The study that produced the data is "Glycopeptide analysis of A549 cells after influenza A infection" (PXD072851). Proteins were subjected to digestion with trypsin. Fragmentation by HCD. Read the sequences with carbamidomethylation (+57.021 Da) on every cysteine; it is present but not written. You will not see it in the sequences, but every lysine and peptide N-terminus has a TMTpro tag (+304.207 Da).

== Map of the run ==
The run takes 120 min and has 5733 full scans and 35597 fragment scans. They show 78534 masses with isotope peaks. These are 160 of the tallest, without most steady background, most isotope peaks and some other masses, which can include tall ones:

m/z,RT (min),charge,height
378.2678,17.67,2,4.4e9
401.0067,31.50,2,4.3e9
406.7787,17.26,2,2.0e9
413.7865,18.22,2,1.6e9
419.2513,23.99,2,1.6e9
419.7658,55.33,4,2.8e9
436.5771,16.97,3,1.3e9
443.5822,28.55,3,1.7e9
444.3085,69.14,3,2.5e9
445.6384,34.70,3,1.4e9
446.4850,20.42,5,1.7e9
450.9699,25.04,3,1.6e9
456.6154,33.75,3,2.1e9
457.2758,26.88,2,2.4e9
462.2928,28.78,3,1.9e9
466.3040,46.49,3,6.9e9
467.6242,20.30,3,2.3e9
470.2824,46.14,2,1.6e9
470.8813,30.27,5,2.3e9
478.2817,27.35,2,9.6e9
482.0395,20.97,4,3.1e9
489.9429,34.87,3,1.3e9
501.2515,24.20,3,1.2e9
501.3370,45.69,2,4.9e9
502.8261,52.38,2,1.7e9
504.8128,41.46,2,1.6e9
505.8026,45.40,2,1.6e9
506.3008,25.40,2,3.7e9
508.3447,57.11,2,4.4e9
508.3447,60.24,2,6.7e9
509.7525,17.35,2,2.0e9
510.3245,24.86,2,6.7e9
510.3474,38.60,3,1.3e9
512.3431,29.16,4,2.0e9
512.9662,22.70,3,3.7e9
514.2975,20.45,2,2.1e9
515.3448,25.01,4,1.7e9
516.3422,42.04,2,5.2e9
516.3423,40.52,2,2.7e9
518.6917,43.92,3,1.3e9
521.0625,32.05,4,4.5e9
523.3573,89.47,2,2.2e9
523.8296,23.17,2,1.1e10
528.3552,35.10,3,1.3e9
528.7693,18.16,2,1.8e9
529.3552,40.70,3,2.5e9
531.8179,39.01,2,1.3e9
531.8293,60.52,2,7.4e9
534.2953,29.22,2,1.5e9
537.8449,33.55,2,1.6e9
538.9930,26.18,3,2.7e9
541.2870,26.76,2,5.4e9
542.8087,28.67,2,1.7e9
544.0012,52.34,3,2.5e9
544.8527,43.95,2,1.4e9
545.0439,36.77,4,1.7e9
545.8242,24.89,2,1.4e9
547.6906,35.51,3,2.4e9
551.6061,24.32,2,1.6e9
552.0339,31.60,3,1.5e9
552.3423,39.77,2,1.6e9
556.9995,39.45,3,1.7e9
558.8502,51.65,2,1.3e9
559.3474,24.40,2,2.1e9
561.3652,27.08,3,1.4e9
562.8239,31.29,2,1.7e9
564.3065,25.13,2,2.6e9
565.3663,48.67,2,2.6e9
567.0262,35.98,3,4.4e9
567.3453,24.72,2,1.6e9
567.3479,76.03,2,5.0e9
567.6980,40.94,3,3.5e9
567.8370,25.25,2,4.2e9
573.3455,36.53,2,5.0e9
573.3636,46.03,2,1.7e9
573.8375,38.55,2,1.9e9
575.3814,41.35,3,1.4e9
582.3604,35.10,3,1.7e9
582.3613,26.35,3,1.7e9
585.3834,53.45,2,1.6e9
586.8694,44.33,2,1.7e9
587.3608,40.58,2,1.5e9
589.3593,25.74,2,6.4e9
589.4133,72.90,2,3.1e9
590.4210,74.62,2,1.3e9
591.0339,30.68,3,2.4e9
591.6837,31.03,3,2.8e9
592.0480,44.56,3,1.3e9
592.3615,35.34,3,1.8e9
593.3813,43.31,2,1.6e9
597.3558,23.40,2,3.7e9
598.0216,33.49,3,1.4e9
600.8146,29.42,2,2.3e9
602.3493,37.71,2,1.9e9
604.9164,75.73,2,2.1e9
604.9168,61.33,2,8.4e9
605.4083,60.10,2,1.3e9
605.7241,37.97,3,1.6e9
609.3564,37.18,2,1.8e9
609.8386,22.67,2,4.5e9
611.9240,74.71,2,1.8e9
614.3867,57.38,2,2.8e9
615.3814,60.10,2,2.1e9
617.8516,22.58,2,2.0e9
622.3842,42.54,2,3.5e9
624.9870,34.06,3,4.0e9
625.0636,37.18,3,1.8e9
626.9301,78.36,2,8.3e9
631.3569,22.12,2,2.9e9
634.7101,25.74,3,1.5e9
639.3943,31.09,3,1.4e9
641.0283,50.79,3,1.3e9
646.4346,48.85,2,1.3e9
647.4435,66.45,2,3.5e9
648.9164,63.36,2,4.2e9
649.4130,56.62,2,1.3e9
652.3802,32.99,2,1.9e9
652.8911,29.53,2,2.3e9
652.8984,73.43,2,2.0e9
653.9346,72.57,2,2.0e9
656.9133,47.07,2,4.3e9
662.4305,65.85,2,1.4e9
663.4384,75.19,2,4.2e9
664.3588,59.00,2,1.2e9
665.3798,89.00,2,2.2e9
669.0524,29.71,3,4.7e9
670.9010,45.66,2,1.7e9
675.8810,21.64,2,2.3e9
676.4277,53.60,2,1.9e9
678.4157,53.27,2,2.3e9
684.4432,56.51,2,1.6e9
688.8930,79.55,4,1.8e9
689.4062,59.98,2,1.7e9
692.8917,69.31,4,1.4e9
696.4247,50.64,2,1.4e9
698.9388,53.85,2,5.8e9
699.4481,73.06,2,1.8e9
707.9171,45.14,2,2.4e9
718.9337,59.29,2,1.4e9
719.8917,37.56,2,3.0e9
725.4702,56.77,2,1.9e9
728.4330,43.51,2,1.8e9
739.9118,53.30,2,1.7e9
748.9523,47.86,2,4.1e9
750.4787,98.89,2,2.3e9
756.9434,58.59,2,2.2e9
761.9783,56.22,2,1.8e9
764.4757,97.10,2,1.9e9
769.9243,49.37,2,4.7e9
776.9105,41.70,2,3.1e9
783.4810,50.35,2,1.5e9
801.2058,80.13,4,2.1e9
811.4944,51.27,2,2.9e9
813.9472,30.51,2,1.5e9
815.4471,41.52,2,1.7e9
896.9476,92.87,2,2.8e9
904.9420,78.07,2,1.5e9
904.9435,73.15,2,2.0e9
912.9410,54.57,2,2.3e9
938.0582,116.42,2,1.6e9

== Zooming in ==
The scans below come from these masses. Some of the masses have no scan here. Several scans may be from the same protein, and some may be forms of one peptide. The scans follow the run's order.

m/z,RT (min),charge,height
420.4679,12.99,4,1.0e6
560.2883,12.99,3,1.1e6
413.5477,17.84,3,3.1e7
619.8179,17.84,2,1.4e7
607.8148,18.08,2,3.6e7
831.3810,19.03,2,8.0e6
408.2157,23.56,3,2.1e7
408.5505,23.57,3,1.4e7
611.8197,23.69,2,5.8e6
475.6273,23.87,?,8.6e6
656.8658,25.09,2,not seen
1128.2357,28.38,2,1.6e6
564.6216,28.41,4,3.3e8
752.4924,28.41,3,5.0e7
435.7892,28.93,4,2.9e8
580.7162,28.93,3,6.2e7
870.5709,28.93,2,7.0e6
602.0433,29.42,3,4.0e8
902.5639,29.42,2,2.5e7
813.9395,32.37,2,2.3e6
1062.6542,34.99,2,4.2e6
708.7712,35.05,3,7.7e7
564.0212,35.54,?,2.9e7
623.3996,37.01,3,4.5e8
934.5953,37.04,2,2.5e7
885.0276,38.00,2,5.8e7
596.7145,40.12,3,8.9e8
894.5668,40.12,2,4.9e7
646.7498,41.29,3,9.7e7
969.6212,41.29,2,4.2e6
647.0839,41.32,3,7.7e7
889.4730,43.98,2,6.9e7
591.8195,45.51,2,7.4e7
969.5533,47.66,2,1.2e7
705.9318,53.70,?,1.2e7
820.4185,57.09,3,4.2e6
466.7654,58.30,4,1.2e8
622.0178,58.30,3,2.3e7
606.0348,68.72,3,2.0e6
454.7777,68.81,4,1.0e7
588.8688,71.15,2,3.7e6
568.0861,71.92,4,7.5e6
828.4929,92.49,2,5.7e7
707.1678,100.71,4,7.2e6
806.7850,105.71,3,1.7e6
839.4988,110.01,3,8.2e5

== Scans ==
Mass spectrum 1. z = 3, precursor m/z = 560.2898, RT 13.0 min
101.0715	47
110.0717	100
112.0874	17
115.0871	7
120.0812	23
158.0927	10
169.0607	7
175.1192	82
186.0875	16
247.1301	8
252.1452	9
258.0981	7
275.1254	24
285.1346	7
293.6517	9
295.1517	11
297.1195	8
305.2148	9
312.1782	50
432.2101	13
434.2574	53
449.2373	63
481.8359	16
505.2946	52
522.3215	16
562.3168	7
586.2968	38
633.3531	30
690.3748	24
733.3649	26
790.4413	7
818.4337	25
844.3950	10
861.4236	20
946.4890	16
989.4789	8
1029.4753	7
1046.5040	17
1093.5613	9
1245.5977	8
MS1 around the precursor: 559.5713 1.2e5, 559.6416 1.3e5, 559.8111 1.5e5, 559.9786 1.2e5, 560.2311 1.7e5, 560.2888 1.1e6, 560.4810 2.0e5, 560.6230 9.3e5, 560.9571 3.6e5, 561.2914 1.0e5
Marked peaks: y_1+ = 175.12, y_2+ = 312.18, y_3+ = 449.24, y_4+ = 586.30, y_4++ = 293.65, y_5+ = 733.36, y_6+ = 861.42, y_7+ = 989.48, y_8+ = 1046.50, y_10+ = 1245.60, b_1+ = 434.26, b_2+ = 505.29, b_3+ = 633.35, b_4+ = 690.37, b_5+ = 818.43, b_6+ = 946.49, b_7+ = 1093.56, y_1-NH3+ = 158.09, y_2-NH3+ = 295.15, y_3-NH3+ = 432.21, y_6-NH3+ = 844.40, y_8-NH3+ = 1029.48, a_5+ = 790.44, QG internal = 186.09, HH-CO internal = 247.13, HH internal = 275.13, FH internal = 285.13, imm(Q) = 101.07, imm(H) = 110.07, imm(R-NH3) = 112.09, imm(F) = 120.08, intact tag = 305.21
Proposed sequence: EAQGQQFHHHR (99%)
Source protein: Protein FAM83G (FAM83G, A6ND36)

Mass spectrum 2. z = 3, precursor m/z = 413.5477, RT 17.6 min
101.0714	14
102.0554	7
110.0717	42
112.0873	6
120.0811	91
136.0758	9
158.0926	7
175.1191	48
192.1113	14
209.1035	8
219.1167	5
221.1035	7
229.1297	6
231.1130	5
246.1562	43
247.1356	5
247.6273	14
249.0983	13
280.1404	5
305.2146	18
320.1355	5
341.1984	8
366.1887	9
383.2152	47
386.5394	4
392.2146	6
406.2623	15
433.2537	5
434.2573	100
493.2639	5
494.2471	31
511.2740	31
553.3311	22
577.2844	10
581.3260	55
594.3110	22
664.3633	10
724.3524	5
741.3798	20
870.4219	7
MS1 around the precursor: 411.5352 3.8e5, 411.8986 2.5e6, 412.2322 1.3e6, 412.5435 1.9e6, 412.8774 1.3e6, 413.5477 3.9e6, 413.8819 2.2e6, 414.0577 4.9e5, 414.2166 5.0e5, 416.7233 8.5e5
Marked peaks: y_1+ = 175.12, y_2+ = 246.16, y_3+ = 383.22, y_3++ = 192.11, y_4+ = 511.27, b_1+ = 434.26, b_2+ = 581.33, y_1-NH3+ = 158.09, y_2-NH3+ = 229.13, y_3-NH3+ = 366.19, y_4-H2O+ = 493.26, y_4-NH3+ = 494.25, y_4-NH3++ = 247.63, y_5-CH4SO+ = 594.31, y_6-CH4SO+ = 741.38, b_3-CH4SO+ = 664.36, a_1+ = 406.26, a_2+ = 553.33, parent-CH4SO+++ = 392.21, HA internal = 209.10, imm(Q) = 101.07, imm(E) = 102.06, imm(H) = 110.07, imm(R-NH3) = 112.09, imm(F) = 120.08, intact tag = 305.21
Proposed sequence: EFM[Oxidation]QHAR (99%)
Source protein: Large ribosomal subunit protein mL45 (MRPL45, Q9BRJ2)

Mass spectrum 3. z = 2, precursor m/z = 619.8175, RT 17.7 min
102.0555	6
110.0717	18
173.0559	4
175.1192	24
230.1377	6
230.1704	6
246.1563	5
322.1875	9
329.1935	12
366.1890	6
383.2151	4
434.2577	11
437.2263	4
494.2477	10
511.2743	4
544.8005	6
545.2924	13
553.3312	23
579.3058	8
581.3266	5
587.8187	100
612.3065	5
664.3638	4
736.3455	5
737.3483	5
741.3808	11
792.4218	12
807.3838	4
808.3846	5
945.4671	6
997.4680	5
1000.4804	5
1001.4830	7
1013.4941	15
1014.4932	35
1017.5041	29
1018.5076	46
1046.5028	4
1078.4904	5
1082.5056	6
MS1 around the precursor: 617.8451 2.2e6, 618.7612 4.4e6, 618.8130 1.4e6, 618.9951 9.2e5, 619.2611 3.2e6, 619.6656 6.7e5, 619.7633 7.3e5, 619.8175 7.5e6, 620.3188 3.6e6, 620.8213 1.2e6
Same neutral mass as scan 2, at another charge and at about the same time. Shared peaks include scan 2's b_1+, b_2+, y_1+, y_2+, y_3+ and y_4+.
Marked peaks: y_1+ = 175.12, y_2+ = 246.16, y_3+ = 383.22, y_4+ = 511.27, b_1+ = 434.26, b_2+ = 581.33, y_3-NH3+ = 366.19, y_4-NH3+ = 494.25, y_6-CH4SO+ = 741.38, b_3-CH4SO+ = 664.36, b_4-CH4SO+ = 792.42, b_6-H2O+ = 1046.50, a_2+ = 553.33, parent-CH4SO++ = 587.82, imm(E) = 102.06, imm(H) = 110.07
Proposed sequence: EFM[Oxidation]QHAR (99%)
Source protein: Large ribosomal subunit protein mL45 (MRPL45, Q9BRJ2)

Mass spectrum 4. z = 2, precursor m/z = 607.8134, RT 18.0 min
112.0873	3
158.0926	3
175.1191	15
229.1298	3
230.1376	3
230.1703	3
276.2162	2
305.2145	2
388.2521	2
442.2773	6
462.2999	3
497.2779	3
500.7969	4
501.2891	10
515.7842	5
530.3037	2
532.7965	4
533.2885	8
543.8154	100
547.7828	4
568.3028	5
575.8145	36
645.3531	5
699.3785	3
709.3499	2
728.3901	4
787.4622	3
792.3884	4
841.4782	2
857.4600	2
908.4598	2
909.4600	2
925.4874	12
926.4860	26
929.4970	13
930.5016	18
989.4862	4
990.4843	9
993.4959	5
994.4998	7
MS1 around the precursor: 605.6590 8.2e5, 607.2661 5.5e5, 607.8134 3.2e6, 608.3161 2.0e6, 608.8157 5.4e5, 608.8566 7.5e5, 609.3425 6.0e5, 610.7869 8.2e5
Marked peaks: y_1+ = 175.12, b_3+ = 709.35, y_1-NH3+ = 158.09, y_2-NH3+ = 229.13, y_4-CH4SO+ = 442.28, y_6-CH4SO+ = 699.38, b_3-CH4SO+ = 645.35, b_4-CH4SO+ = 792.39, parent-CH4SO++ = 575.81, imm(R-NH3) = 112.09, intact tag = 305.21
Proposed sequence: M[Oxidation]QEM[Oxidation]IAR (90%)
Source protein: Septin-2 (SEPTIN2, Q15019)

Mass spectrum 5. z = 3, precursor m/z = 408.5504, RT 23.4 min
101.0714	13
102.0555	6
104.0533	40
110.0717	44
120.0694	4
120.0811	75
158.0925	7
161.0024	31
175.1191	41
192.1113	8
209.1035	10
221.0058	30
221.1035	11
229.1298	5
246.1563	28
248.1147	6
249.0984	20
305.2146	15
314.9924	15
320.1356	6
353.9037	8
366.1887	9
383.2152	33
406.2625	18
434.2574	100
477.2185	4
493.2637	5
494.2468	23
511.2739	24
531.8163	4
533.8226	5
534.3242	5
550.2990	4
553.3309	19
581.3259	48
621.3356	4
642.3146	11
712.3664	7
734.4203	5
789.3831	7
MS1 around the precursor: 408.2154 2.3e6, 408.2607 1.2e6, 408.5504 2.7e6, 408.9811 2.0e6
Marked peaks: y_1+ = 175.12, y_2+ = 246.16, y_3+ = 383.22, y_3++ = 192.11, y_4+ = 511.27, y_5+ = 642.31, y_6+ = 789.38, b_1+ = 434.26, b_2+ = 581.33, b_3+ = 712.37, y_1-NH3+ = 158.09, y_2-NH3+ = 229.13, y_3-NH3+ = 366.19, y_4-H2O+ = 493.26, y_4-NH3+ = 494.25, a_1+ = 406.26, a_2+ = 553.33, HA internal = 209.10, imm(Q) = 101.07, imm(E) = 102.06, imm(M) = 104.05, imm(H) = 110.07, imm(F) = 120.08, intact tag = 305.21
Proposed sequence: EFMQHAR via the M+1 peak (99%)
Source protein: Large ribosomal subunit protein mL45 (MRPL45, Q9BRJ2)

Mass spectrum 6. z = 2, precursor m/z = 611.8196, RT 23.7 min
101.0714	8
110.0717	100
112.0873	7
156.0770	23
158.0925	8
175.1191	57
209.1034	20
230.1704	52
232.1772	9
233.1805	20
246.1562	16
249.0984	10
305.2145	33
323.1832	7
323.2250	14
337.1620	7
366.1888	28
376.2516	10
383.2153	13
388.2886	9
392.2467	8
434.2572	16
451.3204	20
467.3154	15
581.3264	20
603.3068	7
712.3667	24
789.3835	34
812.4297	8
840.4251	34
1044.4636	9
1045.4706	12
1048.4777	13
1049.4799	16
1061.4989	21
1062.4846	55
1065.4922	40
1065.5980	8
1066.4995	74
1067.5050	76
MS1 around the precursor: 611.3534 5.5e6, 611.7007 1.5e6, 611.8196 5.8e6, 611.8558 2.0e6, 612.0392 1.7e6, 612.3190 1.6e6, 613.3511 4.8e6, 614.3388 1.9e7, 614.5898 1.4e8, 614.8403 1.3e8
Against scan 3, this peptide measures about 16.00 Da lighter. Shared peaks include that scan's b_1+, b_2+, y_1+, y_2+ and y_3+.
Marked peaks: y_1+ = 175.12, y_2+ = 246.16, y_3+ = 383.22, y_6+ = 789.38, b_1+ = 434.26, b_2+ = 581.33, b_3+ = 712.37, b_4+ = 840.43, y_1-NH3+ = 158.09, y_3-NH3+ = 366.19, a_4+ = 812.43, parent-NH3++ = 603.31, QHA internal = 337.16, imm(Q) = 101.07, imm(H) = 110.07, imm(R-NH3) = 112.09, intact tag = 305.21
Proposed sequence: EFMQHAR (99%)
Source protein: Large ribosomal subunit protein mL45 (MRPL45, Q9BRJ2)

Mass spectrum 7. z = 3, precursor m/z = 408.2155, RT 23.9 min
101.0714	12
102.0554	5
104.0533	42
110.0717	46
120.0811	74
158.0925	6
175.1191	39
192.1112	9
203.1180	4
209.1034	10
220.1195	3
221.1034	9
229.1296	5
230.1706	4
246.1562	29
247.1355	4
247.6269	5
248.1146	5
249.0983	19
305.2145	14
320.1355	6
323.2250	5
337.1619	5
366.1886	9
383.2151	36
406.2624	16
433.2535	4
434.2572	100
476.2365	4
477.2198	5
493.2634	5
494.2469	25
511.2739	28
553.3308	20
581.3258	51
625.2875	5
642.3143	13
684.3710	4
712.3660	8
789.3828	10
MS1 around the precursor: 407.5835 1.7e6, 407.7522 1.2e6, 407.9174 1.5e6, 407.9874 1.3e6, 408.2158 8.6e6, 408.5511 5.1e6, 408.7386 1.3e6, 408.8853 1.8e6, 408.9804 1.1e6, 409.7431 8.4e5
The same neutral mass as scan 6, in a different charge state and at about the same time. Shared peaks include that scan's b_1+, b_2+, b_3+, y_1+, y_2+, y_3+ and y_6+.
Marked peaks: y_1+ = 175.12, y_2+ = 246.16, y_3+ = 383.22, y_3++ = 192.11, y_4+ = 511.27, y_5+ = 642.31, y_6+ = 789.38, b_1+ = 434.26, b_2+ = 581.33, b_3+ = 712.37, y_1-NH3+ = 158.09, y_2-NH3+ = 229.13, y_3-NH3+ = 366.19, y_4-H2O+ = 493.26, y_4-NH3+ = 494.25, y_4-NH3++ = 247.63, y_5-NH3+ = 625.29, a_1+ = 406.26, a_2+ = 553.33, a_3+ = 684.37, HA internal = 209.10, QHA internal = 337.16, imm(Q) = 101.07, imm(E) = 102.06, imm(M) = 104.05, imm(H) = 110.07, imm(F) = 120.08, intact tag = 305.21
Proposed sequence: EFMQHAR (99%)
Source protein: Large ribosomal subunit protein mL45 (MRPL45, Q9BRJ2)

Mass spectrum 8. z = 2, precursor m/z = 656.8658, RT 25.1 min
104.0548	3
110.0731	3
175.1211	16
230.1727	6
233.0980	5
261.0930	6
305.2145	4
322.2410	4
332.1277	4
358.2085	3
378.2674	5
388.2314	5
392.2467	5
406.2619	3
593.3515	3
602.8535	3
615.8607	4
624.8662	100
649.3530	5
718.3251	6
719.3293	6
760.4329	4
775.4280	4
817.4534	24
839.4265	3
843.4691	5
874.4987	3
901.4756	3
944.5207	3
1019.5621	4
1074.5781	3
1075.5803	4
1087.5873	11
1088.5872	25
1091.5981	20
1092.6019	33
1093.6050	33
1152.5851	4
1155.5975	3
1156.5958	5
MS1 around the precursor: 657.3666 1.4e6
Marked peaks: y_1+ = 175.12, y_7+ = 760.43, b_1+ = 406.26, b_5+ = 839.43, y_3-NH3+ = 358.21, y_8-CH4SO+ = 843.47, b_5-CH4SO+ = 775.43, b_6-CH4SO+ = 874.50, a_1+ = 378.27, parent-CH4SO++ = 624.87, imm(M) = 104.05, intact tag = 305.21
Proposed sequence: TM[Oxidation]ASQVSIR (90%)
Source protein: Large ribosomal subunit protein mL45 (MRPL45, Q9BRJ2)

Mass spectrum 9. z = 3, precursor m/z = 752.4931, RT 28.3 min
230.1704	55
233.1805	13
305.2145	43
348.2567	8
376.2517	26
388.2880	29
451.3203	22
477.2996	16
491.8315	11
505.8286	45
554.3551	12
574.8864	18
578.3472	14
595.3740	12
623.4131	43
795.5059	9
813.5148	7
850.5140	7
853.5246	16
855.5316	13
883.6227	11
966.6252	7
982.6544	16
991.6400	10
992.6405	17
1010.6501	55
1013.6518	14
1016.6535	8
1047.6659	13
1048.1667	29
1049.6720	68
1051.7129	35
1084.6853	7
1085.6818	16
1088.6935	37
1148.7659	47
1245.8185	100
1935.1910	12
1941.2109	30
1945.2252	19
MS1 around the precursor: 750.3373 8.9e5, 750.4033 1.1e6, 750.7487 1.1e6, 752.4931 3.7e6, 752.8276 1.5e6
Marked peaks: y_1+ = 451.32, y_2+ = 883.62, y_4+ = 1051.71, y_5+ = 1148.77, y_5++ = 574.89, y_6+ = 1245.82, y_6++ = 623.41, b_1+ = 376.25, b_2+ = 477.30, b_3+ = 578.35, b_4+ = 1010.65, b_4++ = 505.83, b_5++ = 554.36, b_4-H2O+ = 992.64, a_1+ = 348.26, a_4+ = 982.65, PPPAK internal = 795.51, intact tag = 305.21
Proposed sequence: ATTKPPPAKK (99%)
Source protein: Nucleolar and coiled-body phosphoprotein 1 (NOLC1, Q14978)

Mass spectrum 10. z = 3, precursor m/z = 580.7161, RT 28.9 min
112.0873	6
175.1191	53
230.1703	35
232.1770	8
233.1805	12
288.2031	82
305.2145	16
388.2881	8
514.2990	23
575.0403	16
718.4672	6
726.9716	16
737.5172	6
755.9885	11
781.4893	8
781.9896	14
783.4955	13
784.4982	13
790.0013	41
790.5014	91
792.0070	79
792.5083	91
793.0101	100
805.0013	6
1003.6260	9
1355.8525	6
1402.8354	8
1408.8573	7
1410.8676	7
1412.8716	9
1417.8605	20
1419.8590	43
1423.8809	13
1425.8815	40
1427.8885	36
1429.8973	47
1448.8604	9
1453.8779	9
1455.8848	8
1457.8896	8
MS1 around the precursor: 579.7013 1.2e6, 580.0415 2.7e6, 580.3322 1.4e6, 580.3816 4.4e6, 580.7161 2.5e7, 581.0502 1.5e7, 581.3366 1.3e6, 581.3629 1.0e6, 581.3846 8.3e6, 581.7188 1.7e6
Marked peaks: y_1+ = 175.12, y_2+ = 288.20, y_4+ = 514.30, y_6+ = 1003.63, b_1+ = 737.52, b_5++ = 726.97, parent-NH3+++ = 575.04, imm(R-NH3) = 112.09, intact tag = 305.21
Proposed sequence: KGKPELR (95%)
Source protein: Large ribosomal subunit protein uL14 (RPL23, P62829)

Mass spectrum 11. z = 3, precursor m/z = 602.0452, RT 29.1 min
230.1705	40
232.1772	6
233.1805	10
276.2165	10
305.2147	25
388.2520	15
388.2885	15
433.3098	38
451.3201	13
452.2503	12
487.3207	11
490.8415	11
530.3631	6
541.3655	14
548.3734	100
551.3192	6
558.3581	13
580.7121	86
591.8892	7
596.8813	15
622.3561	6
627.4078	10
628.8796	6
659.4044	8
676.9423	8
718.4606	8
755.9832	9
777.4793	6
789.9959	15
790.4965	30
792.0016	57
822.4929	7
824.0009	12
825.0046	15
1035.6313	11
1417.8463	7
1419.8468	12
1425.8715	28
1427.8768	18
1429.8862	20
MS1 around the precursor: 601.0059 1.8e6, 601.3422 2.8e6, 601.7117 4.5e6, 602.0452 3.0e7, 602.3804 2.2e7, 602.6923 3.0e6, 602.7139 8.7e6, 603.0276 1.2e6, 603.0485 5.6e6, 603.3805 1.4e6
Marked peaks: y_1+ = 451.32, y_2+ = 548.37, y_3++ = 490.84, y_4++ = 541.37, y_5++ = 591.89, y_6++ = 627.41, y_7++ = 676.94, b_1+ = 452.25, b_2+ = 551.32, b_3+ = 622.36, b_6++ = 628.88, y_1-H2O+ = 433.31, y_2-H2O+ = 530.36, b_2-CH4SO+ = 487.32, b_3-CH4SO+ = 558.36, b_4-CH4SO+ = 659.40, parent-CH4SO+++ = 580.71, intact tag = 305.21
Proposed sequence: M[Oxidation]VATTKPK (99%)
Source protein: Nucleolar and coiled-body phosphoprotein 1 (NOLC1, Q14978)

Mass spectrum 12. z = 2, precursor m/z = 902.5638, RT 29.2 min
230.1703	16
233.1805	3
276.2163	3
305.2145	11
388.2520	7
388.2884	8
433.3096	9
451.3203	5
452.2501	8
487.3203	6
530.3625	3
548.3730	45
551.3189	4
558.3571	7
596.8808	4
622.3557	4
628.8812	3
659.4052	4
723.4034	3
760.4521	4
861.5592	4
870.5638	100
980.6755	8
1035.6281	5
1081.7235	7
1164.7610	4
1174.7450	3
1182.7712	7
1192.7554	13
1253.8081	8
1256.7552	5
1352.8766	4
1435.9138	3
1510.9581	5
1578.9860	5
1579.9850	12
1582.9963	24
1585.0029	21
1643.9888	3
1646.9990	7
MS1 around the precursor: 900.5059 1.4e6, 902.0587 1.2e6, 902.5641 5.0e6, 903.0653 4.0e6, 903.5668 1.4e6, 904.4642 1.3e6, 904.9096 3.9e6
The same neutral mass as scan 11, in a different charge state and at about the same time. Shared peaks include scan 11's b_1+, b_2+, b_3+, b_6++, y_1+ and y_2+.
Marked peaks: y_1+ = 451.32, y_2+ = 548.37, y_3+ = 980.68, y_4+ = 1081.72, y_5+ = 1182.77, y_6+ = 1253.81, y_7+ = 1352.88, b_1+ = 452.25, b_2+ = 551.32, b_3+ = 622.36, b_4+ = 723.40, b_6+ = 1256.76, b_6++ = 628.88, y_1-H2O+ = 433.31, y_2-H2O+ = 530.36, y_5-H2O+ = 1164.76, b_2-CH4SO+ = 487.32, b_3-CH4SO+ = 558.36, b_4-CH4SO+ = 659.41, b_5-CH4SO+ = 760.45, b_6-CH4SO+ = 1192.76, parent-CH4SO++ = 870.56, intact tag = 305.21
Proposed sequence: M[Oxidation]VATTKPK (99%)
Source protein: Nucleolar and coiled-body phosphoprotein 1 (NOLC1, Q14978)

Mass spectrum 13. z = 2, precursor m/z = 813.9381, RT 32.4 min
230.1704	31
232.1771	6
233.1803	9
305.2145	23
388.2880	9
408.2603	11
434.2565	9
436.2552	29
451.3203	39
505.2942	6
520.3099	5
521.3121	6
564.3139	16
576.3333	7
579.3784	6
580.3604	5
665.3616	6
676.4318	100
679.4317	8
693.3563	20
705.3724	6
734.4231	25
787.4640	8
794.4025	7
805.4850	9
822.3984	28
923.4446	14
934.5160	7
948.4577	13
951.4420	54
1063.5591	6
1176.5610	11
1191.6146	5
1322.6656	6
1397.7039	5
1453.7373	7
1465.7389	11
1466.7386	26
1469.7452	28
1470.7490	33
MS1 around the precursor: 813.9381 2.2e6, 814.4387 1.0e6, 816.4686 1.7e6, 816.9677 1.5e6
Marked peaks: y_1+ = 451.32, y_2+ = 579.38, y_3+ = 676.43, y_5+ = 934.52, y_6+ = 1063.56, y_7+ = 1191.61, b_1+ = 436.26, b_2+ = 564.31, b_3+ = 693.36, b_4+ = 822.40, b_5+ = 951.44, b_7+ = 1176.56, y_4-H2O+ = 787.46, a_1+ = 408.26, a_3+ = 665.36, a_4+ = 794.40, a_5+ = 923.44, intact tag = 305.21
Proposed sequence: MQEEEPQK (99%)
Source protein: Intersectin-2 (ITSN2, Q9NZM3)

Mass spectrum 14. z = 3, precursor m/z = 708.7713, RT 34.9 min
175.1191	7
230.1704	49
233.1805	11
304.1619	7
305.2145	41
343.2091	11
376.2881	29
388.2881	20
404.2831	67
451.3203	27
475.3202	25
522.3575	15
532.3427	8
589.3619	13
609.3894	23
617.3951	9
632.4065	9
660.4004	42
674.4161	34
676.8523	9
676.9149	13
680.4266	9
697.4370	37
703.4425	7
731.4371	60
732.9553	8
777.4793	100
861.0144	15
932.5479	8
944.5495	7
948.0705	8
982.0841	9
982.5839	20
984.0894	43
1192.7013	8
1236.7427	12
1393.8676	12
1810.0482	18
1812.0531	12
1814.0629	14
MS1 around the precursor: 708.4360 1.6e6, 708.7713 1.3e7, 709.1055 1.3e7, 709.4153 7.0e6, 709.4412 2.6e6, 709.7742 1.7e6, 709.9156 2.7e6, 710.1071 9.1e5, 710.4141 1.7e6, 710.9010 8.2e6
Marked peaks: y_1+ = 451.32, y_2+ = 522.36, y_3+ = 609.39, y_4+ = 680.43, y_5+ = 777.48, y_8+ = 1393.87, y_8++ = 697.44, y_9++ = 732.96, y_13++ = 861.01, b_1+ = 404.28, b_2+ = 475.32, b_3+ = 532.34, b_4+ = 589.36, b_5+ = 660.40, b_6+ = 731.44, b_9++ = 674.42, a_1+ = 376.29, a_5+ = 632.41, a_6+ = 703.44, PSK internal = 617.40, intact tag = 305.21
Proposed sequence: VAGGAAPSKPASAK (99%)
Source protein: Nucleolar and coiled-body phosphoprotein 1 (NOLC1, Q14978)

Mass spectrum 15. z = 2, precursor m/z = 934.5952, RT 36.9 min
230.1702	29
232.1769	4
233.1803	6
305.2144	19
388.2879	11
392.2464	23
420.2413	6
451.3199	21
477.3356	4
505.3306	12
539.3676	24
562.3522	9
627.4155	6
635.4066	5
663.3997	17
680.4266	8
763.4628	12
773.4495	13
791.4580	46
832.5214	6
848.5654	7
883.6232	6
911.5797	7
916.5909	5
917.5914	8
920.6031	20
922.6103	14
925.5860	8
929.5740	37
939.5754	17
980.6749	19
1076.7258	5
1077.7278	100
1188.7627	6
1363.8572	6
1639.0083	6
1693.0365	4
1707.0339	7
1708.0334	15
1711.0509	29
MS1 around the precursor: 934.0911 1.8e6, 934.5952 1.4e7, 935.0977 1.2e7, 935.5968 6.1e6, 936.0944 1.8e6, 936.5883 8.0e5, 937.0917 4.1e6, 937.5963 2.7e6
Marked peaks: y_1+ = 451.32, y_2+ = 883.62, y_3+ = 980.67, y_4+ = 1077.73, y_4++ = 539.37, y_7+ = 1363.86, b_1+ = 392.25, b_2+ = 505.33, b_3+ = 562.35, b_4+ = 663.40, b_5+ = 791.46, y_5-NH3+ = 1188.76, b_5-H2O+ = 773.45, a_2+ = 477.34, a_4+ = 635.41, a_5+ = 763.46, parent-H2O++ = 925.59, PPK internal = 627.42, intact tag = 305.21
Proposed sequence: SLGTQPPKK (99%)
Source protein: Nucleolar and coiled-body phosphoprotein 1 (NOLC1, Q14978)

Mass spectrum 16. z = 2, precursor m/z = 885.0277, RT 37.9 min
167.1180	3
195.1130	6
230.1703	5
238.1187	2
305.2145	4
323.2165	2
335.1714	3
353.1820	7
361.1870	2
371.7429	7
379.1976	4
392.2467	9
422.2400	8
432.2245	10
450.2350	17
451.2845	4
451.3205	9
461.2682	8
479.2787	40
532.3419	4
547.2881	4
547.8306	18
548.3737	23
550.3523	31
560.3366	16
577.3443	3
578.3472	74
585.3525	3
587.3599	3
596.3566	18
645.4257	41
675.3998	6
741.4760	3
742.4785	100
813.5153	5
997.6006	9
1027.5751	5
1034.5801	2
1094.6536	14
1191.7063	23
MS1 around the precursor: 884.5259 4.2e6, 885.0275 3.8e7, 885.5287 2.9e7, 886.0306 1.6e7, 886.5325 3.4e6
Marked peaks: y_1+ = 451.32, y_2+ = 548.37, y_3+ = 645.43, y_4+ = 742.48, y_5+ = 813.52, y_7+ = 997.60, y_8+ = 1094.65, y_8++ = 547.83, y_9+ = 1191.71, y_9++ = 596.36, b_1+ = 392.25, b_2+ = 479.28, b_3+ = 578.35, b_4+ = 675.40, b_8+ = 1027.58, b_2-H2O+ = 461.27, b_3-H2O+ = 560.34, a_2+ = 451.28, a_3+ = 550.35, PP-CO internal = 167.12, PP internal = 195.11, PPSA internal = 353.18, PPPS internal = 379.20, PPPSA internal = 450.24, PPPSAP internal = 547.29, intact tag = 305.21
Proposed sequence: SSVPPPSAPPPK (99%)
Source protein: Nucleolar and coiled-body phosphoprotein 1 (NOLC1, Q14978)

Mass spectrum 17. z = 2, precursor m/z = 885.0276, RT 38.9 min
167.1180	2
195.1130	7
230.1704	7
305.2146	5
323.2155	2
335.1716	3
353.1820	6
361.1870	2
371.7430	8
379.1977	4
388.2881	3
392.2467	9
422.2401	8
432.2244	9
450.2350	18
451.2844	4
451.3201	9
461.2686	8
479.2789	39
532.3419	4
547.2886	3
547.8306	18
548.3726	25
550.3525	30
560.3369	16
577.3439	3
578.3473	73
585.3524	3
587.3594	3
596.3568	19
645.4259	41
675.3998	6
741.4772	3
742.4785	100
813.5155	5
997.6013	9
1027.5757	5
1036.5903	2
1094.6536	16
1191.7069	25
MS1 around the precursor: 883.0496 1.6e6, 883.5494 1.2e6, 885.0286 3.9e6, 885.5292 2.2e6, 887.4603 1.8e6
The same precursor as scan 16. Shared peaks include that scan's y_3+, y_4+, y_5+, y_7+, y_8+, y_8++, y_9+ and y_9++.
Marked peaks: y_1+ = 451.32, y_2+ = 548.37, y_3+ = 645.43, y_4+ = 742.48, y_5+ = 813.52, y_7+ = 997.60, y_8+ = 1094.65, y_8++ = 547.83, y_9+ = 1191.71, y_9++ = 596.36, b_1+ = 392.25, b_2+ = 479.28, b_3+ = 578.35, b_4+ = 675.40, b_8+ = 1027.58, b_2-H2O+ = 461.27, b_3-H2O+ = 560.34, a_2+ = 451.28, a_3+ = 550.35, PP-CO internal = 167.12, PP internal = 195.11, PPSA internal = 353.18, PPPS internal = 379.20, PPPSA internal = 450.24, PPPSAP internal = 547.29, intact tag = 305.21
Proposed sequence: SSVPPPSAPPPK (99%)
Source protein: Nucleolar and coiled-body phosphoprotein 1 (NOLC1, Q14978)

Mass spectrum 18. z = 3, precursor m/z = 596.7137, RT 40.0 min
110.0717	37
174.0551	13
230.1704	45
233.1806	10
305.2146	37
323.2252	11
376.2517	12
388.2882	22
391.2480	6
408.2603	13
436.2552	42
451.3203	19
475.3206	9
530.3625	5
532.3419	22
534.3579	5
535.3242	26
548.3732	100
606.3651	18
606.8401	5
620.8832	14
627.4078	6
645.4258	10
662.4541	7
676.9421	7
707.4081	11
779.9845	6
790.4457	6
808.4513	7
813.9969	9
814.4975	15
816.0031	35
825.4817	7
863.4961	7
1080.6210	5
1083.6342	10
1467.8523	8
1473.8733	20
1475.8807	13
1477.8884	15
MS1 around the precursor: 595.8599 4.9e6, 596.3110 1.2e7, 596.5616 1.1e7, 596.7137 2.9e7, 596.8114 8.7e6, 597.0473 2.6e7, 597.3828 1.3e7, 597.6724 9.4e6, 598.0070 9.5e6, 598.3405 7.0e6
Relative to scan 12, this peptide measures about 15.99 Da lighter. Shared peaks include that scan's y_1+ and y_2+. Moved by the same mass, divided by the ion's charge: scan 12's b_1+ to 436.26, b_2+ to 535.32, b_3+ to 606.37, b_4+ to 707.41, b_6++ to 620.88.
Marked peaks: y_1+ = 451.32, y_2+ = 548.37, y_6++ = 627.41, y_7++ = 676.94, b_1+ = 436.26, b_2+ = 535.32, b_3+ = 606.37, b_4+ = 707.41, b_5+ = 808.45, b_6++ = 620.88, y_2-H2O+ = 530.36, b_5-H2O+ = 790.45, a_1+ = 408.26, intact tag = 305.21
Proposed sequence: MVATTKPK (99%)
Source protein: Nucleolar and coiled-body phosphoprotein 1 (NOLC1, Q14978)

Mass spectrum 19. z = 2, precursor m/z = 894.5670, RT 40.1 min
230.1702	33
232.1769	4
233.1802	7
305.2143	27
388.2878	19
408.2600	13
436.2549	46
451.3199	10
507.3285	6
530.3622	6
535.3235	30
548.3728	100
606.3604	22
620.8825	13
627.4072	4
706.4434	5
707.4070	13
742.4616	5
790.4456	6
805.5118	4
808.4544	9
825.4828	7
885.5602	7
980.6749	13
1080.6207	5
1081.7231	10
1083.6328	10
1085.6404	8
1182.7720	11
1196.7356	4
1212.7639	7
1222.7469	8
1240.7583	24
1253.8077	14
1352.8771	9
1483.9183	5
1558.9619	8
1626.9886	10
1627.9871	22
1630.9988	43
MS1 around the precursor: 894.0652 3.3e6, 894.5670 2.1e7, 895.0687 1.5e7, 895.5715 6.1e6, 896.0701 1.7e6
Same neutral mass as scan 18, in a different charge state and at about the same time. Recurring here: that scan's b_2+, b_3+, b_4+, b_5+, b_6++, y_1+, y_2+ and y_6++.
Marked peaks: y_1+ = 451.32, y_2+ = 548.37, y_3+ = 980.67, y_4+ = 1081.72, y_5+ = 1182.77, y_6+ = 1253.81, y_6++ = 627.41, y_7+ = 1352.88, b_1+ = 436.25, b_2+ = 535.32, b_3+ = 606.36, b_4+ = 707.41, b_5+ = 808.45, b_6+ = 1240.76, b_6++ = 620.88, y_2-H2O+ = 530.36, b_5-H2O+ = 790.45, b_6-H2O+ = 1222.75, a_1+ = 408.26, a_2+ = 507.33, a_6+ = 1212.76, parent-H2O++ = 885.56, ATTK internal = 706.44, intact tag = 305.21
Proposed sequence: MVATTKPK (99%)
Source protein: Nucleolar and coiled-body phosphoprotein 1 (NOLC1, Q14978)

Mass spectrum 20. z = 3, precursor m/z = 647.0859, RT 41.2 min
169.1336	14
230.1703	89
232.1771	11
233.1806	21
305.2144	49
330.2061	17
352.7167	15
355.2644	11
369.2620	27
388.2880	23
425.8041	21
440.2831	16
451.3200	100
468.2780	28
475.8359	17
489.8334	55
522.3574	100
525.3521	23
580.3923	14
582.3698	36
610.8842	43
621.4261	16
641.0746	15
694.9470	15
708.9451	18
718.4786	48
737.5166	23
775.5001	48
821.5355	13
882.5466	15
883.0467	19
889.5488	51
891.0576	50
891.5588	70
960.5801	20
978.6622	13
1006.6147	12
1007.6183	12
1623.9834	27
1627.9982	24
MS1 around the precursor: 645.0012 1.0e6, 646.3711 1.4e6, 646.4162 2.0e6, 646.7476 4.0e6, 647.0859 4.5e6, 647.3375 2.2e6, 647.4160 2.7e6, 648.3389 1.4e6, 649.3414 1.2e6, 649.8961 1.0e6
Marked peaks: y_1+ = 451.32, y_2+ = 522.36, y_3+ = 621.43, y_4+ = 718.48, y_5+ = 775.50, y_6+ = 889.55, y_7+ = 960.58, b_1+ = 737.52, b_1++ = 369.26, b_2++ = 425.80, b_3+ = 978.66, b_3++ = 489.83, b_4++ = 525.35, b_5++ = 582.37, b_6++ = 610.88, b_8++ = 708.95, parent-NH3+++ = 641.07, intact tag = 305.21
Proposed sequence: KLQANGPVAK via the M+1 peak (99%)
Source protein: Nucleolar and coiled-body phosphoprotein 1 (NOLC1, Q14978)

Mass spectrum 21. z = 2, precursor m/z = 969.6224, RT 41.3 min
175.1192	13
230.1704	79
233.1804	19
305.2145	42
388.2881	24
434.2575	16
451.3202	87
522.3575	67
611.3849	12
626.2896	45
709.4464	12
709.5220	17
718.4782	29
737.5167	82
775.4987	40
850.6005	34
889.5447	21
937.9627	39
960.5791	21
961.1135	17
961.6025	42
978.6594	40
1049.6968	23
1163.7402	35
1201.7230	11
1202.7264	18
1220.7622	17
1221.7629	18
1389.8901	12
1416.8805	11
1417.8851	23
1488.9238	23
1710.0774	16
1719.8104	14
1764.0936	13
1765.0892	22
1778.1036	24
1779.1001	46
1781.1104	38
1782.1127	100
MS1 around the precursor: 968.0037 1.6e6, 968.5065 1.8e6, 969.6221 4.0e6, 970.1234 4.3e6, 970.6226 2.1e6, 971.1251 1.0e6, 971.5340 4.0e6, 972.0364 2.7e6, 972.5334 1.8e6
Marked peaks: y_1+ = 451.32, y_2+ = 522.36, y_4+ = 718.48, y_5+ = 775.50, y_6+ = 889.54, y_7+ = 960.58, y_9+ = 1201.72, b_1+ = 737.52, b_2+ = 850.60, b_3+ = 978.66, b_4+ = 1049.70, b_5+ = 1163.74, b_6+ = 1220.76, b_8+ = 1416.88, a_1+ = 709.52, parent-NH3++ = 961.11, intact tag = 305.21, b_6+ isotope = 1221.76
Proposed sequence: KLQANGPVAK (99%)
Source protein: Nucleolar and coiled-body phosphoprotein 1 (NOLC1, Q14978)

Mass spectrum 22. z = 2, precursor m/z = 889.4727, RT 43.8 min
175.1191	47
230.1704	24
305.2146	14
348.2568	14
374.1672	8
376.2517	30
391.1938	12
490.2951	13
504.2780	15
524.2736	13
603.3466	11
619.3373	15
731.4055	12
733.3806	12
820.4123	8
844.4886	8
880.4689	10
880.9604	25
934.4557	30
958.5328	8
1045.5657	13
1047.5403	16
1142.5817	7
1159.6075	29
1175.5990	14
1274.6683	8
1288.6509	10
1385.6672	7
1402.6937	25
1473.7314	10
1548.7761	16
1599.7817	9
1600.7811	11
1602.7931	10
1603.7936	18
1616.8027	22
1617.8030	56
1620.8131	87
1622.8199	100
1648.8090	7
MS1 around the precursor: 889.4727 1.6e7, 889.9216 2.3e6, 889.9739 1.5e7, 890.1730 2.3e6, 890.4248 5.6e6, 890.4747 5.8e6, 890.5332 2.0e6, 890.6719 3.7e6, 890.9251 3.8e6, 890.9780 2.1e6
Marked peaks: y_1+ = 175.12, y_3+ = 391.19, y_4+ = 504.28, y_5+ = 603.35, y_6+ = 731.41, y_7+ = 844.49, y_8+ = 958.53, y_9+ = 1045.57, y_10+ = 1159.61, y_11+ = 1288.65, y_12+ = 1402.69, b_1+ = 376.25, b_2+ = 490.30, b_3+ = 619.34, b_4+ = 733.38, b_5+ = 820.41, b_6+ = 934.46, b_7+ = 1047.54, b_8+ = 1175.60, b_9+ = 1274.67, y_3-NH3+ = 374.17, y_10-NH3+ = 1142.58, y_12-NH3+ = 1385.67, a_1+ = 348.26, parent-H2O++ = 880.47, parent-NH3++ = 880.96, intact tag = 305.21
Proposed sequence: ANENSNIQVLSER (99%)
Source protein: Pre-mRNA 3'-end-processing factor FIP1 (FIP1L1, Q6UN15)

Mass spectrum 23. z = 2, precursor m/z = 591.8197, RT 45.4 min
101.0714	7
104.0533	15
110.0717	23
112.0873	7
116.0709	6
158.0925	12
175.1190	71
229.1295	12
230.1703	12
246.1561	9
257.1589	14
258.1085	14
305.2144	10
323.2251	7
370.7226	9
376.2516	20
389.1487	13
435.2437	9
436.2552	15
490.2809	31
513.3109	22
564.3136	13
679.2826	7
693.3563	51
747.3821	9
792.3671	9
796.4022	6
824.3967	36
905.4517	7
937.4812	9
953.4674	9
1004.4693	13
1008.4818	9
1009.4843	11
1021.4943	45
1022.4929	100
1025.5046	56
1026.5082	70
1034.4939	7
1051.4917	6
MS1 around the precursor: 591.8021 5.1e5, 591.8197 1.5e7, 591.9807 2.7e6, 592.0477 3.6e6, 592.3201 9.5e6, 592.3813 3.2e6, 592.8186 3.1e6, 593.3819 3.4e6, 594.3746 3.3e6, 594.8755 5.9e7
Marked peaks: y_1+ = 175.12, y_2+ = 246.16, y_4+ = 490.28, y_6+ = 747.38, b_1+ = 436.26, b_2+ = 564.31, b_3+ = 693.36, b_4+ = 824.40, b_5+ = 937.48, y_1-NH3+ = 158.09, y_2-NH3+ = 229.13, a_4+ = 796.40, QEM internal = 389.15, imm(Q) = 101.07, imm(M) = 104.05, imm(R-NH3) = 112.09, intact tag = 305.21
Proposed sequence: MQEMIAR (99%)
Source protein: Septin-2 (SEPTIN2, Q15019)

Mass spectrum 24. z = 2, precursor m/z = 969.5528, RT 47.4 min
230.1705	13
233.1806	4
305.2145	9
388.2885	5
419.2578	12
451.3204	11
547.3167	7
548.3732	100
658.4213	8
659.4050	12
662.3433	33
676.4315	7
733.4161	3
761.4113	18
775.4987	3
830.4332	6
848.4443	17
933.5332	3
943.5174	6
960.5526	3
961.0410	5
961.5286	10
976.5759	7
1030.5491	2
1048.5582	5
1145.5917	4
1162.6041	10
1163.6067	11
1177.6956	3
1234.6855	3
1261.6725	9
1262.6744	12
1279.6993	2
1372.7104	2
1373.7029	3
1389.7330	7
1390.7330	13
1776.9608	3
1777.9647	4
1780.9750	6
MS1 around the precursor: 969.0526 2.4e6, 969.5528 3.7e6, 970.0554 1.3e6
Marked peaks: y_1+ = 451.32, y_2+ = 548.37, y_3+ = 676.43, y_4+ = 775.50, y_6+ = 976.58, b_1+ = 419.26, b_2+ = 547.32, b_3+ = 662.34, b_4+ = 761.41, b_5+ = 848.44, b_6+ = 961.53, b_7+ = 1048.56, b_8+ = 1162.60, b_9+ = 1261.67, b_10+ = 1389.73, y_3-H2O+ = 658.42, y_3-NH3+ = 659.41, b_5-H2O+ = 830.43, b_6-H2O+ = 943.52, b_7-H2O+ = 1030.55, b_10-NH3+ = 1372.71, a_4+ = 733.42, a_6+ = 933.53, intact tag = 305.21, b_8+ isotope = 1163.61, b_9+ isotope = 1262.67, b_10-NH3+ isotope = 1373.70, b_10+ isotope = 1390.73
Proposed sequence: NQDVSISNVQPK via the M+1 peak (99%)
Source protein: RNA-binding protein 33 (RBM33, Q96EV2)

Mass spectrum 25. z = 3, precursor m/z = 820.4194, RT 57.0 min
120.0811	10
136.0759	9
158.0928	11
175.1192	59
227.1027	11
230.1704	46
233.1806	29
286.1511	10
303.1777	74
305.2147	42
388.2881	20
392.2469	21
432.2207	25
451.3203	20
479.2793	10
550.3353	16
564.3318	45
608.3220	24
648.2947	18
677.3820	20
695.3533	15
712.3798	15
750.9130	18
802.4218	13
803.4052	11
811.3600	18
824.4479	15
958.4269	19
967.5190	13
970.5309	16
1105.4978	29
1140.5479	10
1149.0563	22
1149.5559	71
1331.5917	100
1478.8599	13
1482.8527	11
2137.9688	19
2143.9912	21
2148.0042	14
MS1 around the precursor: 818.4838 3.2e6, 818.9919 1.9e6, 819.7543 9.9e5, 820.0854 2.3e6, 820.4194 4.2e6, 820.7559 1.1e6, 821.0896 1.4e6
Marked peaks: y_1+ = 175.12, y_2+ = 303.18, y_3+ = 432.22, y_5+ = 648.29, y_6+ = 811.36, y_7+ = 958.43, y_8+ = 1105.50, y_10+ = 1331.59, b_1+ = 392.25, b_2+ = 479.28, b_3+ = 608.32, b_4+ = 695.35, b_5++ = 564.33, b_7++ = 677.38, b_8++ = 750.91, b_9++ = 824.45, y_1-NH3+ = 158.09, y_2-NH3+ = 286.15, PE internal = 227.10, imm(F) = 120.08, imm(Y) = 136.08, intact tag = 305.21
Proposed sequence: SSESKPEFFYSEEQR via the M+1 peak (99%)
Source protein: Protein FAM83G (FAM83G, A6ND36)

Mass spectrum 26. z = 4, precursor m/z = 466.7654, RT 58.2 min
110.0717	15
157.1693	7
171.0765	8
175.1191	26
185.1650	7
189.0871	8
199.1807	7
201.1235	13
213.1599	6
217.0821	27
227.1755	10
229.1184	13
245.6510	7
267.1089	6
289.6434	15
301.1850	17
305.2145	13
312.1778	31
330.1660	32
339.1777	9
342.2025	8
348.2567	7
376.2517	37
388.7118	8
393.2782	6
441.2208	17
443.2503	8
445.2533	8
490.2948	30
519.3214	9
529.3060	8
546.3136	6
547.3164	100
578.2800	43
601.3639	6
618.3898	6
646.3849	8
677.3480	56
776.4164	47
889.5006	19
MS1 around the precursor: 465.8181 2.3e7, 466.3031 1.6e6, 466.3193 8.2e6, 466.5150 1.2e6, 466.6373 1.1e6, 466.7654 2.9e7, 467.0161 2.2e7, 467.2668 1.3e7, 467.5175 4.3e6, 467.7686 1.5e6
Marked peaks: y_1+ = 175.12, y_2+ = 312.18, y_3+ = 441.22, y_4+ = 578.28, y_4++ = 289.64, y_5+ = 677.35, y_5++ = 339.18, y_6+ = 776.42, y_6++ = 388.71, y_7+ = 889.50, y_7++ = 445.25, b_1+ = 376.25, b_2+ = 490.29, b_3+ = 547.32, b_4+ = 646.38, b_3-H2O+ = 529.31, a_1+ = 348.26, a_3+ = 519.32, a_4+ = 618.39, LV-CO internal = 185.17, TD-CO internal = 189.09, LL-CO internal = 199.18, VT internal = 201.12, LV internal = 213.16, TD internal = 217.08, LL internal = 227.18, DL internal = 229.12, HE internal = 267.11, TDL internal = 330.17, DLL internal = 342.20, TDLL internal = 443.25, imm(H) = 110.07, intact tag = 305.21
Proposed sequence: ANGVTDLLVVHEHR (99%)
Source protein: U3 small nucleolar ribonucleoprotein protein IMP4 (IMP4, Q96G21)

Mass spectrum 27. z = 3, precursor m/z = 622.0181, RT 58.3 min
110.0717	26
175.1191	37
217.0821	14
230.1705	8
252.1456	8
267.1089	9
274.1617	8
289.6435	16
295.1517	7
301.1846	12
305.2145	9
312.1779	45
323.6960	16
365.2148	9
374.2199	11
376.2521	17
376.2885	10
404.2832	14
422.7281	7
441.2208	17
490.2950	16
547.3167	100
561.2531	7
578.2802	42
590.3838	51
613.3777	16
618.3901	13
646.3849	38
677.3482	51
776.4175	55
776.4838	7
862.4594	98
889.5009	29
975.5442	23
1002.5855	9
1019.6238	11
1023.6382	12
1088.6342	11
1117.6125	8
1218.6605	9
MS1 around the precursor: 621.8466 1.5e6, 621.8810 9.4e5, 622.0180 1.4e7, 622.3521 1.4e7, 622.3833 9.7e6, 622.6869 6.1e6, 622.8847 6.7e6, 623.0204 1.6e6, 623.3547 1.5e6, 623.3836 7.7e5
The same neutral mass as scan 26, in a different charge state and at about the same time. Recurring here: scan 26's y_1+, y_2+, y_3+, y_4+, y_4++, y_5+, y_6+ and y_7+.
Marked peaks: y_1+ = 175.12, y_2+ = 312.18, y_3+ = 441.22, y_4+ = 578.28, y_4++ = 289.64, y_5+ = 677.35, y_6+ = 776.42, y_7+ = 889.50, y_8+ = 1002.59, y_9+ = 1117.61, y_10+ = 1218.66, b_1+ = 376.25, b_2+ = 490.30, b_3+ = 547.32, b_4+ = 646.38, b_6+ = 862.46, b_7+ = 975.54, b_8+ = 1088.63, y_2-NH3+ = 295.15, y_4-NH3+ = 561.25, a_4+ = 618.39, TD internal = 217.08, HE internal = 267.11, imm(H) = 110.07, intact tag = 305.21
Proposed sequence: ANGVTDLLVVHEHR (99%)
Source protein: U3 small nucleolar ribonucleoprotein protein IMP4 (IMP4, Q96G21)

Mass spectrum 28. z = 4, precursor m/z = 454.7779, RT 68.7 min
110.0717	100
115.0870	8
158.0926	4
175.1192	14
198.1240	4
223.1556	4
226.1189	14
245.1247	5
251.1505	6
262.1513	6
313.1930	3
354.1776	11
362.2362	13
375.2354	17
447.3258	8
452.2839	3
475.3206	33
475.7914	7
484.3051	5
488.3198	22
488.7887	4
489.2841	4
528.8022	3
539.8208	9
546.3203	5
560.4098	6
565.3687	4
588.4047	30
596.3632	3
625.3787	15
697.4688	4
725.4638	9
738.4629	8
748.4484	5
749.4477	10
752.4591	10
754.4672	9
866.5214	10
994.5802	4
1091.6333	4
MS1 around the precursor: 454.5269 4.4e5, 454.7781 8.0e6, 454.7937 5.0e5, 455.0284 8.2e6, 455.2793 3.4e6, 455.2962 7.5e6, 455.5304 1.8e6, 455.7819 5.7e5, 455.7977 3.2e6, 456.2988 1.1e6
Marked peaks: y_1+ = 175.12, y_2+ = 262.15, y_3+ = 375.24, y_4+ = 488.32, y_5+ = 625.38, y_5++ = 313.19, y_6+ = 738.46, y_7+ = 866.52, y_8+ = 994.58, y_9+ = 1091.63, y_9++ = 546.32, b_1+ = 362.24, b_2+ = 475.32, b_3+ = 588.40, b_4+ = 725.46, b_6++ = 475.79, b_7++ = 539.82, b_8++ = 596.36, y_1-NH3+ = 158.09, y_2-NH3+ = 245.12, y_8-H2O++ = 488.79, y_8-NH3++ = 489.28, a_2+ = 447.33, a_3+ = 560.41, a_4+ = 697.47, PQ-CO internal = 198.12, LH-CO internal = 223.16, PQ internal = 226.12, LH internal = 251.15, PQQ internal = 354.18, imm(H) = 110.07
Proposed sequence: GLLHPQQLHLLSR (99%)
Source protein: Zinc finger CCCH domain-containing protein 14 (ZC3H14, Q6PJT7)

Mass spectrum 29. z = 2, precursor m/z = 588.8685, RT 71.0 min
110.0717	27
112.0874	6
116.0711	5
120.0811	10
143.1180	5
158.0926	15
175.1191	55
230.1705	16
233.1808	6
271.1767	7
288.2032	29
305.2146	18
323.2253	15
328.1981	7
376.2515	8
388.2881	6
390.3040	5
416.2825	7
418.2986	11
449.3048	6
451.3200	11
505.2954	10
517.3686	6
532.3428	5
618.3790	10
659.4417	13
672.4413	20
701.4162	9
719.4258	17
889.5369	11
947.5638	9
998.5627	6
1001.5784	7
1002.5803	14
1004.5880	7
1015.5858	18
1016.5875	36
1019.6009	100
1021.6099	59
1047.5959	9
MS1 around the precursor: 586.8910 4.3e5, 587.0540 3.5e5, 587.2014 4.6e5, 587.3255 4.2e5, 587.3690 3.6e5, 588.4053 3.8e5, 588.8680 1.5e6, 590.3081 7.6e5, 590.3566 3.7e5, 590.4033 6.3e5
Marked peaks: y_1+ = 175.12, y_2+ = 288.20, y_6+ = 672.44, b_1+ = 376.25, b_2+ = 505.30, b_3+ = 618.38, b_4+ = 719.43, b_6+ = 889.54, y_1-NH3+ = 158.09, y_2-NH3+ = 271.18, y_3-NH3+ = 328.20, b_4-H2O+ = 701.42, imm(R-NH3) = 112.09, intact tag = 305.21
Proposed sequence: AELTLGLR (99%)
Source protein: Smoothelin (SMTN, P53814)

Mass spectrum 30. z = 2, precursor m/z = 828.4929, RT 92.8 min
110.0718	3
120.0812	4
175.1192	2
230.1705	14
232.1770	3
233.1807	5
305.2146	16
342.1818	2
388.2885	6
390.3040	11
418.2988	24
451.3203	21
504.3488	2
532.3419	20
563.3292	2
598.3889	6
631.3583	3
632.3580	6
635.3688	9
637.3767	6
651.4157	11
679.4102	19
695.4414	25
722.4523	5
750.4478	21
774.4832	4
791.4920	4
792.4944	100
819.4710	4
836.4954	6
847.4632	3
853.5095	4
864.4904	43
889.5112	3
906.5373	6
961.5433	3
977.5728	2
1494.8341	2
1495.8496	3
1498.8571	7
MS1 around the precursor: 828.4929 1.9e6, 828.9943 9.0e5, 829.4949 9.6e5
Marked peaks: y_1+ = 451.32, y_2+ = 598.39, y_3+ = 695.44, y_4+ = 792.49, y_5+ = 906.54, y_6+ = 977.57, b_1+ = 418.30, b_2+ = 532.34, b_3+ = 679.41, b_4+ = 750.45, b_5+ = 864.49, b_6+ = 961.54, y_4-H2O+ = 774.48, y_5-NH3+ = 889.51, b_5-NH3+ = 847.46, a_1+ = 390.30, a_2+ = 504.35, a_3+ = 651.42, a_4+ = 722.45, a_5+ = 836.50, PPF internal = 342.18, imm(F) = 120.08, intact tag = 305.21
Proposed sequence: LNFANPPFK (99%)
Source protein: Dual specificity mitogen-activated protein kinase kinase 4 (MAP2K4, P45985)

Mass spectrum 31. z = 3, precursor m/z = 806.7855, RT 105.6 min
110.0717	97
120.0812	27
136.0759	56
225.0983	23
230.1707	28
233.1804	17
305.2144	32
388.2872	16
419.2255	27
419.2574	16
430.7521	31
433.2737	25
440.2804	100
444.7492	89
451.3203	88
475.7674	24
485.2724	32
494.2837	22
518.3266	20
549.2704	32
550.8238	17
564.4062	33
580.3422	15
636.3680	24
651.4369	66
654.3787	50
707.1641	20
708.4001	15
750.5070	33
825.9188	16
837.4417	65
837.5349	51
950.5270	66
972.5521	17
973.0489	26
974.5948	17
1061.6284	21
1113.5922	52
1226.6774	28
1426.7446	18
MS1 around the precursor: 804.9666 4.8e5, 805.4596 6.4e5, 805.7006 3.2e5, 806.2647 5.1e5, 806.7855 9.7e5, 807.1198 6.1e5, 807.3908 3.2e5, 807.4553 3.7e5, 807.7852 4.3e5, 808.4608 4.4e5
Marked peaks: y_1+ = 451.32, y_2+ = 564.41, y_3+ = 651.44, y_4+ = 750.51, y_5+ = 837.53, y_6+ = 974.59, y_7+ = 1061.63, b_1+ = 433.27, b_2+ = 580.34, b_3+ = 708.40, b_4+ = 837.44, b_5+ = 950.53, b_6+ = 1113.59, b_7+ = 1226.68, b_9-H2O+ = 1426.74, b_11-H2O++ = 825.92, SH internal = 225.10, imm(H) = 110.07, imm(F) = 120.08, imm(Y) = 136.08, intact tag = 305.21
Proposed sequence: QFQELYLMSHSVSLK (99%)
Source protein: Protein FAM83G (FAM83G, A6ND36)

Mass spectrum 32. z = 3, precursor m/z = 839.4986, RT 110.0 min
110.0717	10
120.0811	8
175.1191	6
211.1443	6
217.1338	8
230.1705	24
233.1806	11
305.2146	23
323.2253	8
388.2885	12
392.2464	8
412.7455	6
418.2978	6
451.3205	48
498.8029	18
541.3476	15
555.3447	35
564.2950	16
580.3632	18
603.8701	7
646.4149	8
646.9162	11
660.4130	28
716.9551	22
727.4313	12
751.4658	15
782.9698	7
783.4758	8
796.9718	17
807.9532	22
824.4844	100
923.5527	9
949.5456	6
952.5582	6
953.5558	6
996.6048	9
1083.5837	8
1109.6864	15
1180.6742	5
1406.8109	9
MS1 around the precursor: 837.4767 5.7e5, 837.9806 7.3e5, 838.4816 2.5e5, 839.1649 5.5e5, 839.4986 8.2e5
Marked peaks: y_1+ = 451.32, y_2+ = 580.36, y_3+ = 727.43, y_4+ = 824.48, y_4++ = 412.75, y_5+ = 923.55, y_6+ = 1083.58, y_9+ = 1406.81, b_1+ = 392.25, b_3+ = 564.30, b_4+ = 996.60, b_4++ = 498.80, b_5+ = 1109.69, b_5++ = 555.34, b_6++ = 603.87, b_7++ = 660.41, b_8++ = 716.96, b_9++ = 796.97, IP internal = 211.14, imm(F) = 120.08, intact tag = 305.21
Proposed sequence: SGDKIPLLCVPFEK via the M+1 peak (99%)
Source protein: Trafficking protein particle complex subunit 9 (TRAPPC9, Q96Q05)

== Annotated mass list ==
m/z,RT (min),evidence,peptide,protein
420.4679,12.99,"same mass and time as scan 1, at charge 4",EAQGQQFHHHR,FAM83G
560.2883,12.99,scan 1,EAQGQQFHHHR,FAM83G
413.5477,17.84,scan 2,EFM[Oxidation]QHAR,MRPL45
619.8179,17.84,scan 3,EFM[Oxidation]QHAR,MRPL45
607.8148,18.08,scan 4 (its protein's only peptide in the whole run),M[Oxidation]QEM[Oxidation]IAR,SEPTIN2 (rests on one peptide)
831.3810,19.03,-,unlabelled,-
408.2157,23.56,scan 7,EFMQHAR,MRPL45
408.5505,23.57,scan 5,EFMQHAR via the M+1 peak,MRPL45
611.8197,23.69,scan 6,EFMQHAR,MRPL45
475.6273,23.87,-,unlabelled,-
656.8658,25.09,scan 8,TM[Oxidation]ASQVSIR,MRPL45
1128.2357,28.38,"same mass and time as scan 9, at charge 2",ATTKPPPAKK,NOLC1
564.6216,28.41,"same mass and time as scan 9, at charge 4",ATTKPPPAKK,NOLC1
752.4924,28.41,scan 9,ATTKPPPAKK,NOLC1
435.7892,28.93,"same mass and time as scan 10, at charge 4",KGKPELR,RPL23
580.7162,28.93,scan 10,KGKPELR,RPL23
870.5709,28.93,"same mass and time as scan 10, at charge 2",KGKPELR,RPL23
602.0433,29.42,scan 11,M[Oxidation]VATTKPK,NOLC1
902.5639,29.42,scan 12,M[Oxidation]VATTKPK,NOLC1
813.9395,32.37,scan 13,MQEEEPQK,ITSN2
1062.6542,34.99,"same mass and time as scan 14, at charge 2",VAGGAAPSKPASAK,NOLC1
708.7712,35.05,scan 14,VAGGAAPSKPASAK,NOLC1
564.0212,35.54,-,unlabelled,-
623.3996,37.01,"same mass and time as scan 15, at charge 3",SLGTQPPKK,NOLC1
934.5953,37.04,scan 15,SLGTQPPKK,NOLC1
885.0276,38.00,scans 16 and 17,SSVPPPSAPPPK,NOLC1
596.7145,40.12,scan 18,MVATTKPK,NOLC1
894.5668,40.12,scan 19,MVATTKPK,NOLC1
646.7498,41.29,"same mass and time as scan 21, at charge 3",KLQANGPVAK,NOLC1
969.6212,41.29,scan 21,KLQANGPVAK,NOLC1
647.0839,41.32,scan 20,KLQANGPVAK via the M+1 peak,NOLC1
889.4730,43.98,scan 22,ANENSNIQVLSER,FIP1L1
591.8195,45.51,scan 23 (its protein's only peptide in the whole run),MQEMIAR,SEPTIN2 (rests on one peptide)
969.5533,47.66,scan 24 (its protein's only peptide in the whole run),NQDVSISNVQPK via the M+1 peak,RBM33 (rests on one peptide)
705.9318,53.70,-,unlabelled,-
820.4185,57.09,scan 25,SSESKPEFFYSEEQR via the M+1 peak,FAM83G
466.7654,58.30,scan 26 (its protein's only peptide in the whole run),ANGVTDLLVVHEHR,IMP4 (rests on one peptide)
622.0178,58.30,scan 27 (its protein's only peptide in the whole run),ANGVTDLLVVHEHR,IMP4 (rests on one peptide)
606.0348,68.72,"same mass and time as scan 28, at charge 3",GLLHPQQLHLLSR,ZC3H14
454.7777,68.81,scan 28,GLLHPQQLHLLSR,ZC3H14
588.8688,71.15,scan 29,AELTLGLR,SMTN
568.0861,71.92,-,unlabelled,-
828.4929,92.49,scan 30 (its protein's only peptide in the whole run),LNFANPPFK,MAP2K4 (rests on one peptide)
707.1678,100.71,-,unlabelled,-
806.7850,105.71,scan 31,QFQELYLMSHSVSLK,FAM83G
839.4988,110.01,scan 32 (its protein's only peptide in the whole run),SGDKIPLLCVPFEK via the M+1 peak,TRAPPC9 (rests on one peptide)

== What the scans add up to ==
- Scans 1, 25 and 31: 3 peptides of Protein FAM83G (FAM83G, A6ND36). These scans cover residues 18-32, 299-313 and 692-702 of its 823 residues.
- Scans 2, 3, 5, 6, 7 and 8: 2 peptides of Large ribosomal subunit protein mL45 (MRPL45, Q9BRJ2). These scans cover residues 55-61 and 115-123 of its 306 residues.
- Scans 9, 11, 12, 14, 15, 16, 17, 18, 19, 20 and 21: 6 peptides of Nucleolar and coiled-body phosphoprotein 1 (NOLC1, Q14978). These scans cover residues 67-76, 290-301, 303-311, 348-357, 441-448 and 497-510 of its 699 residues.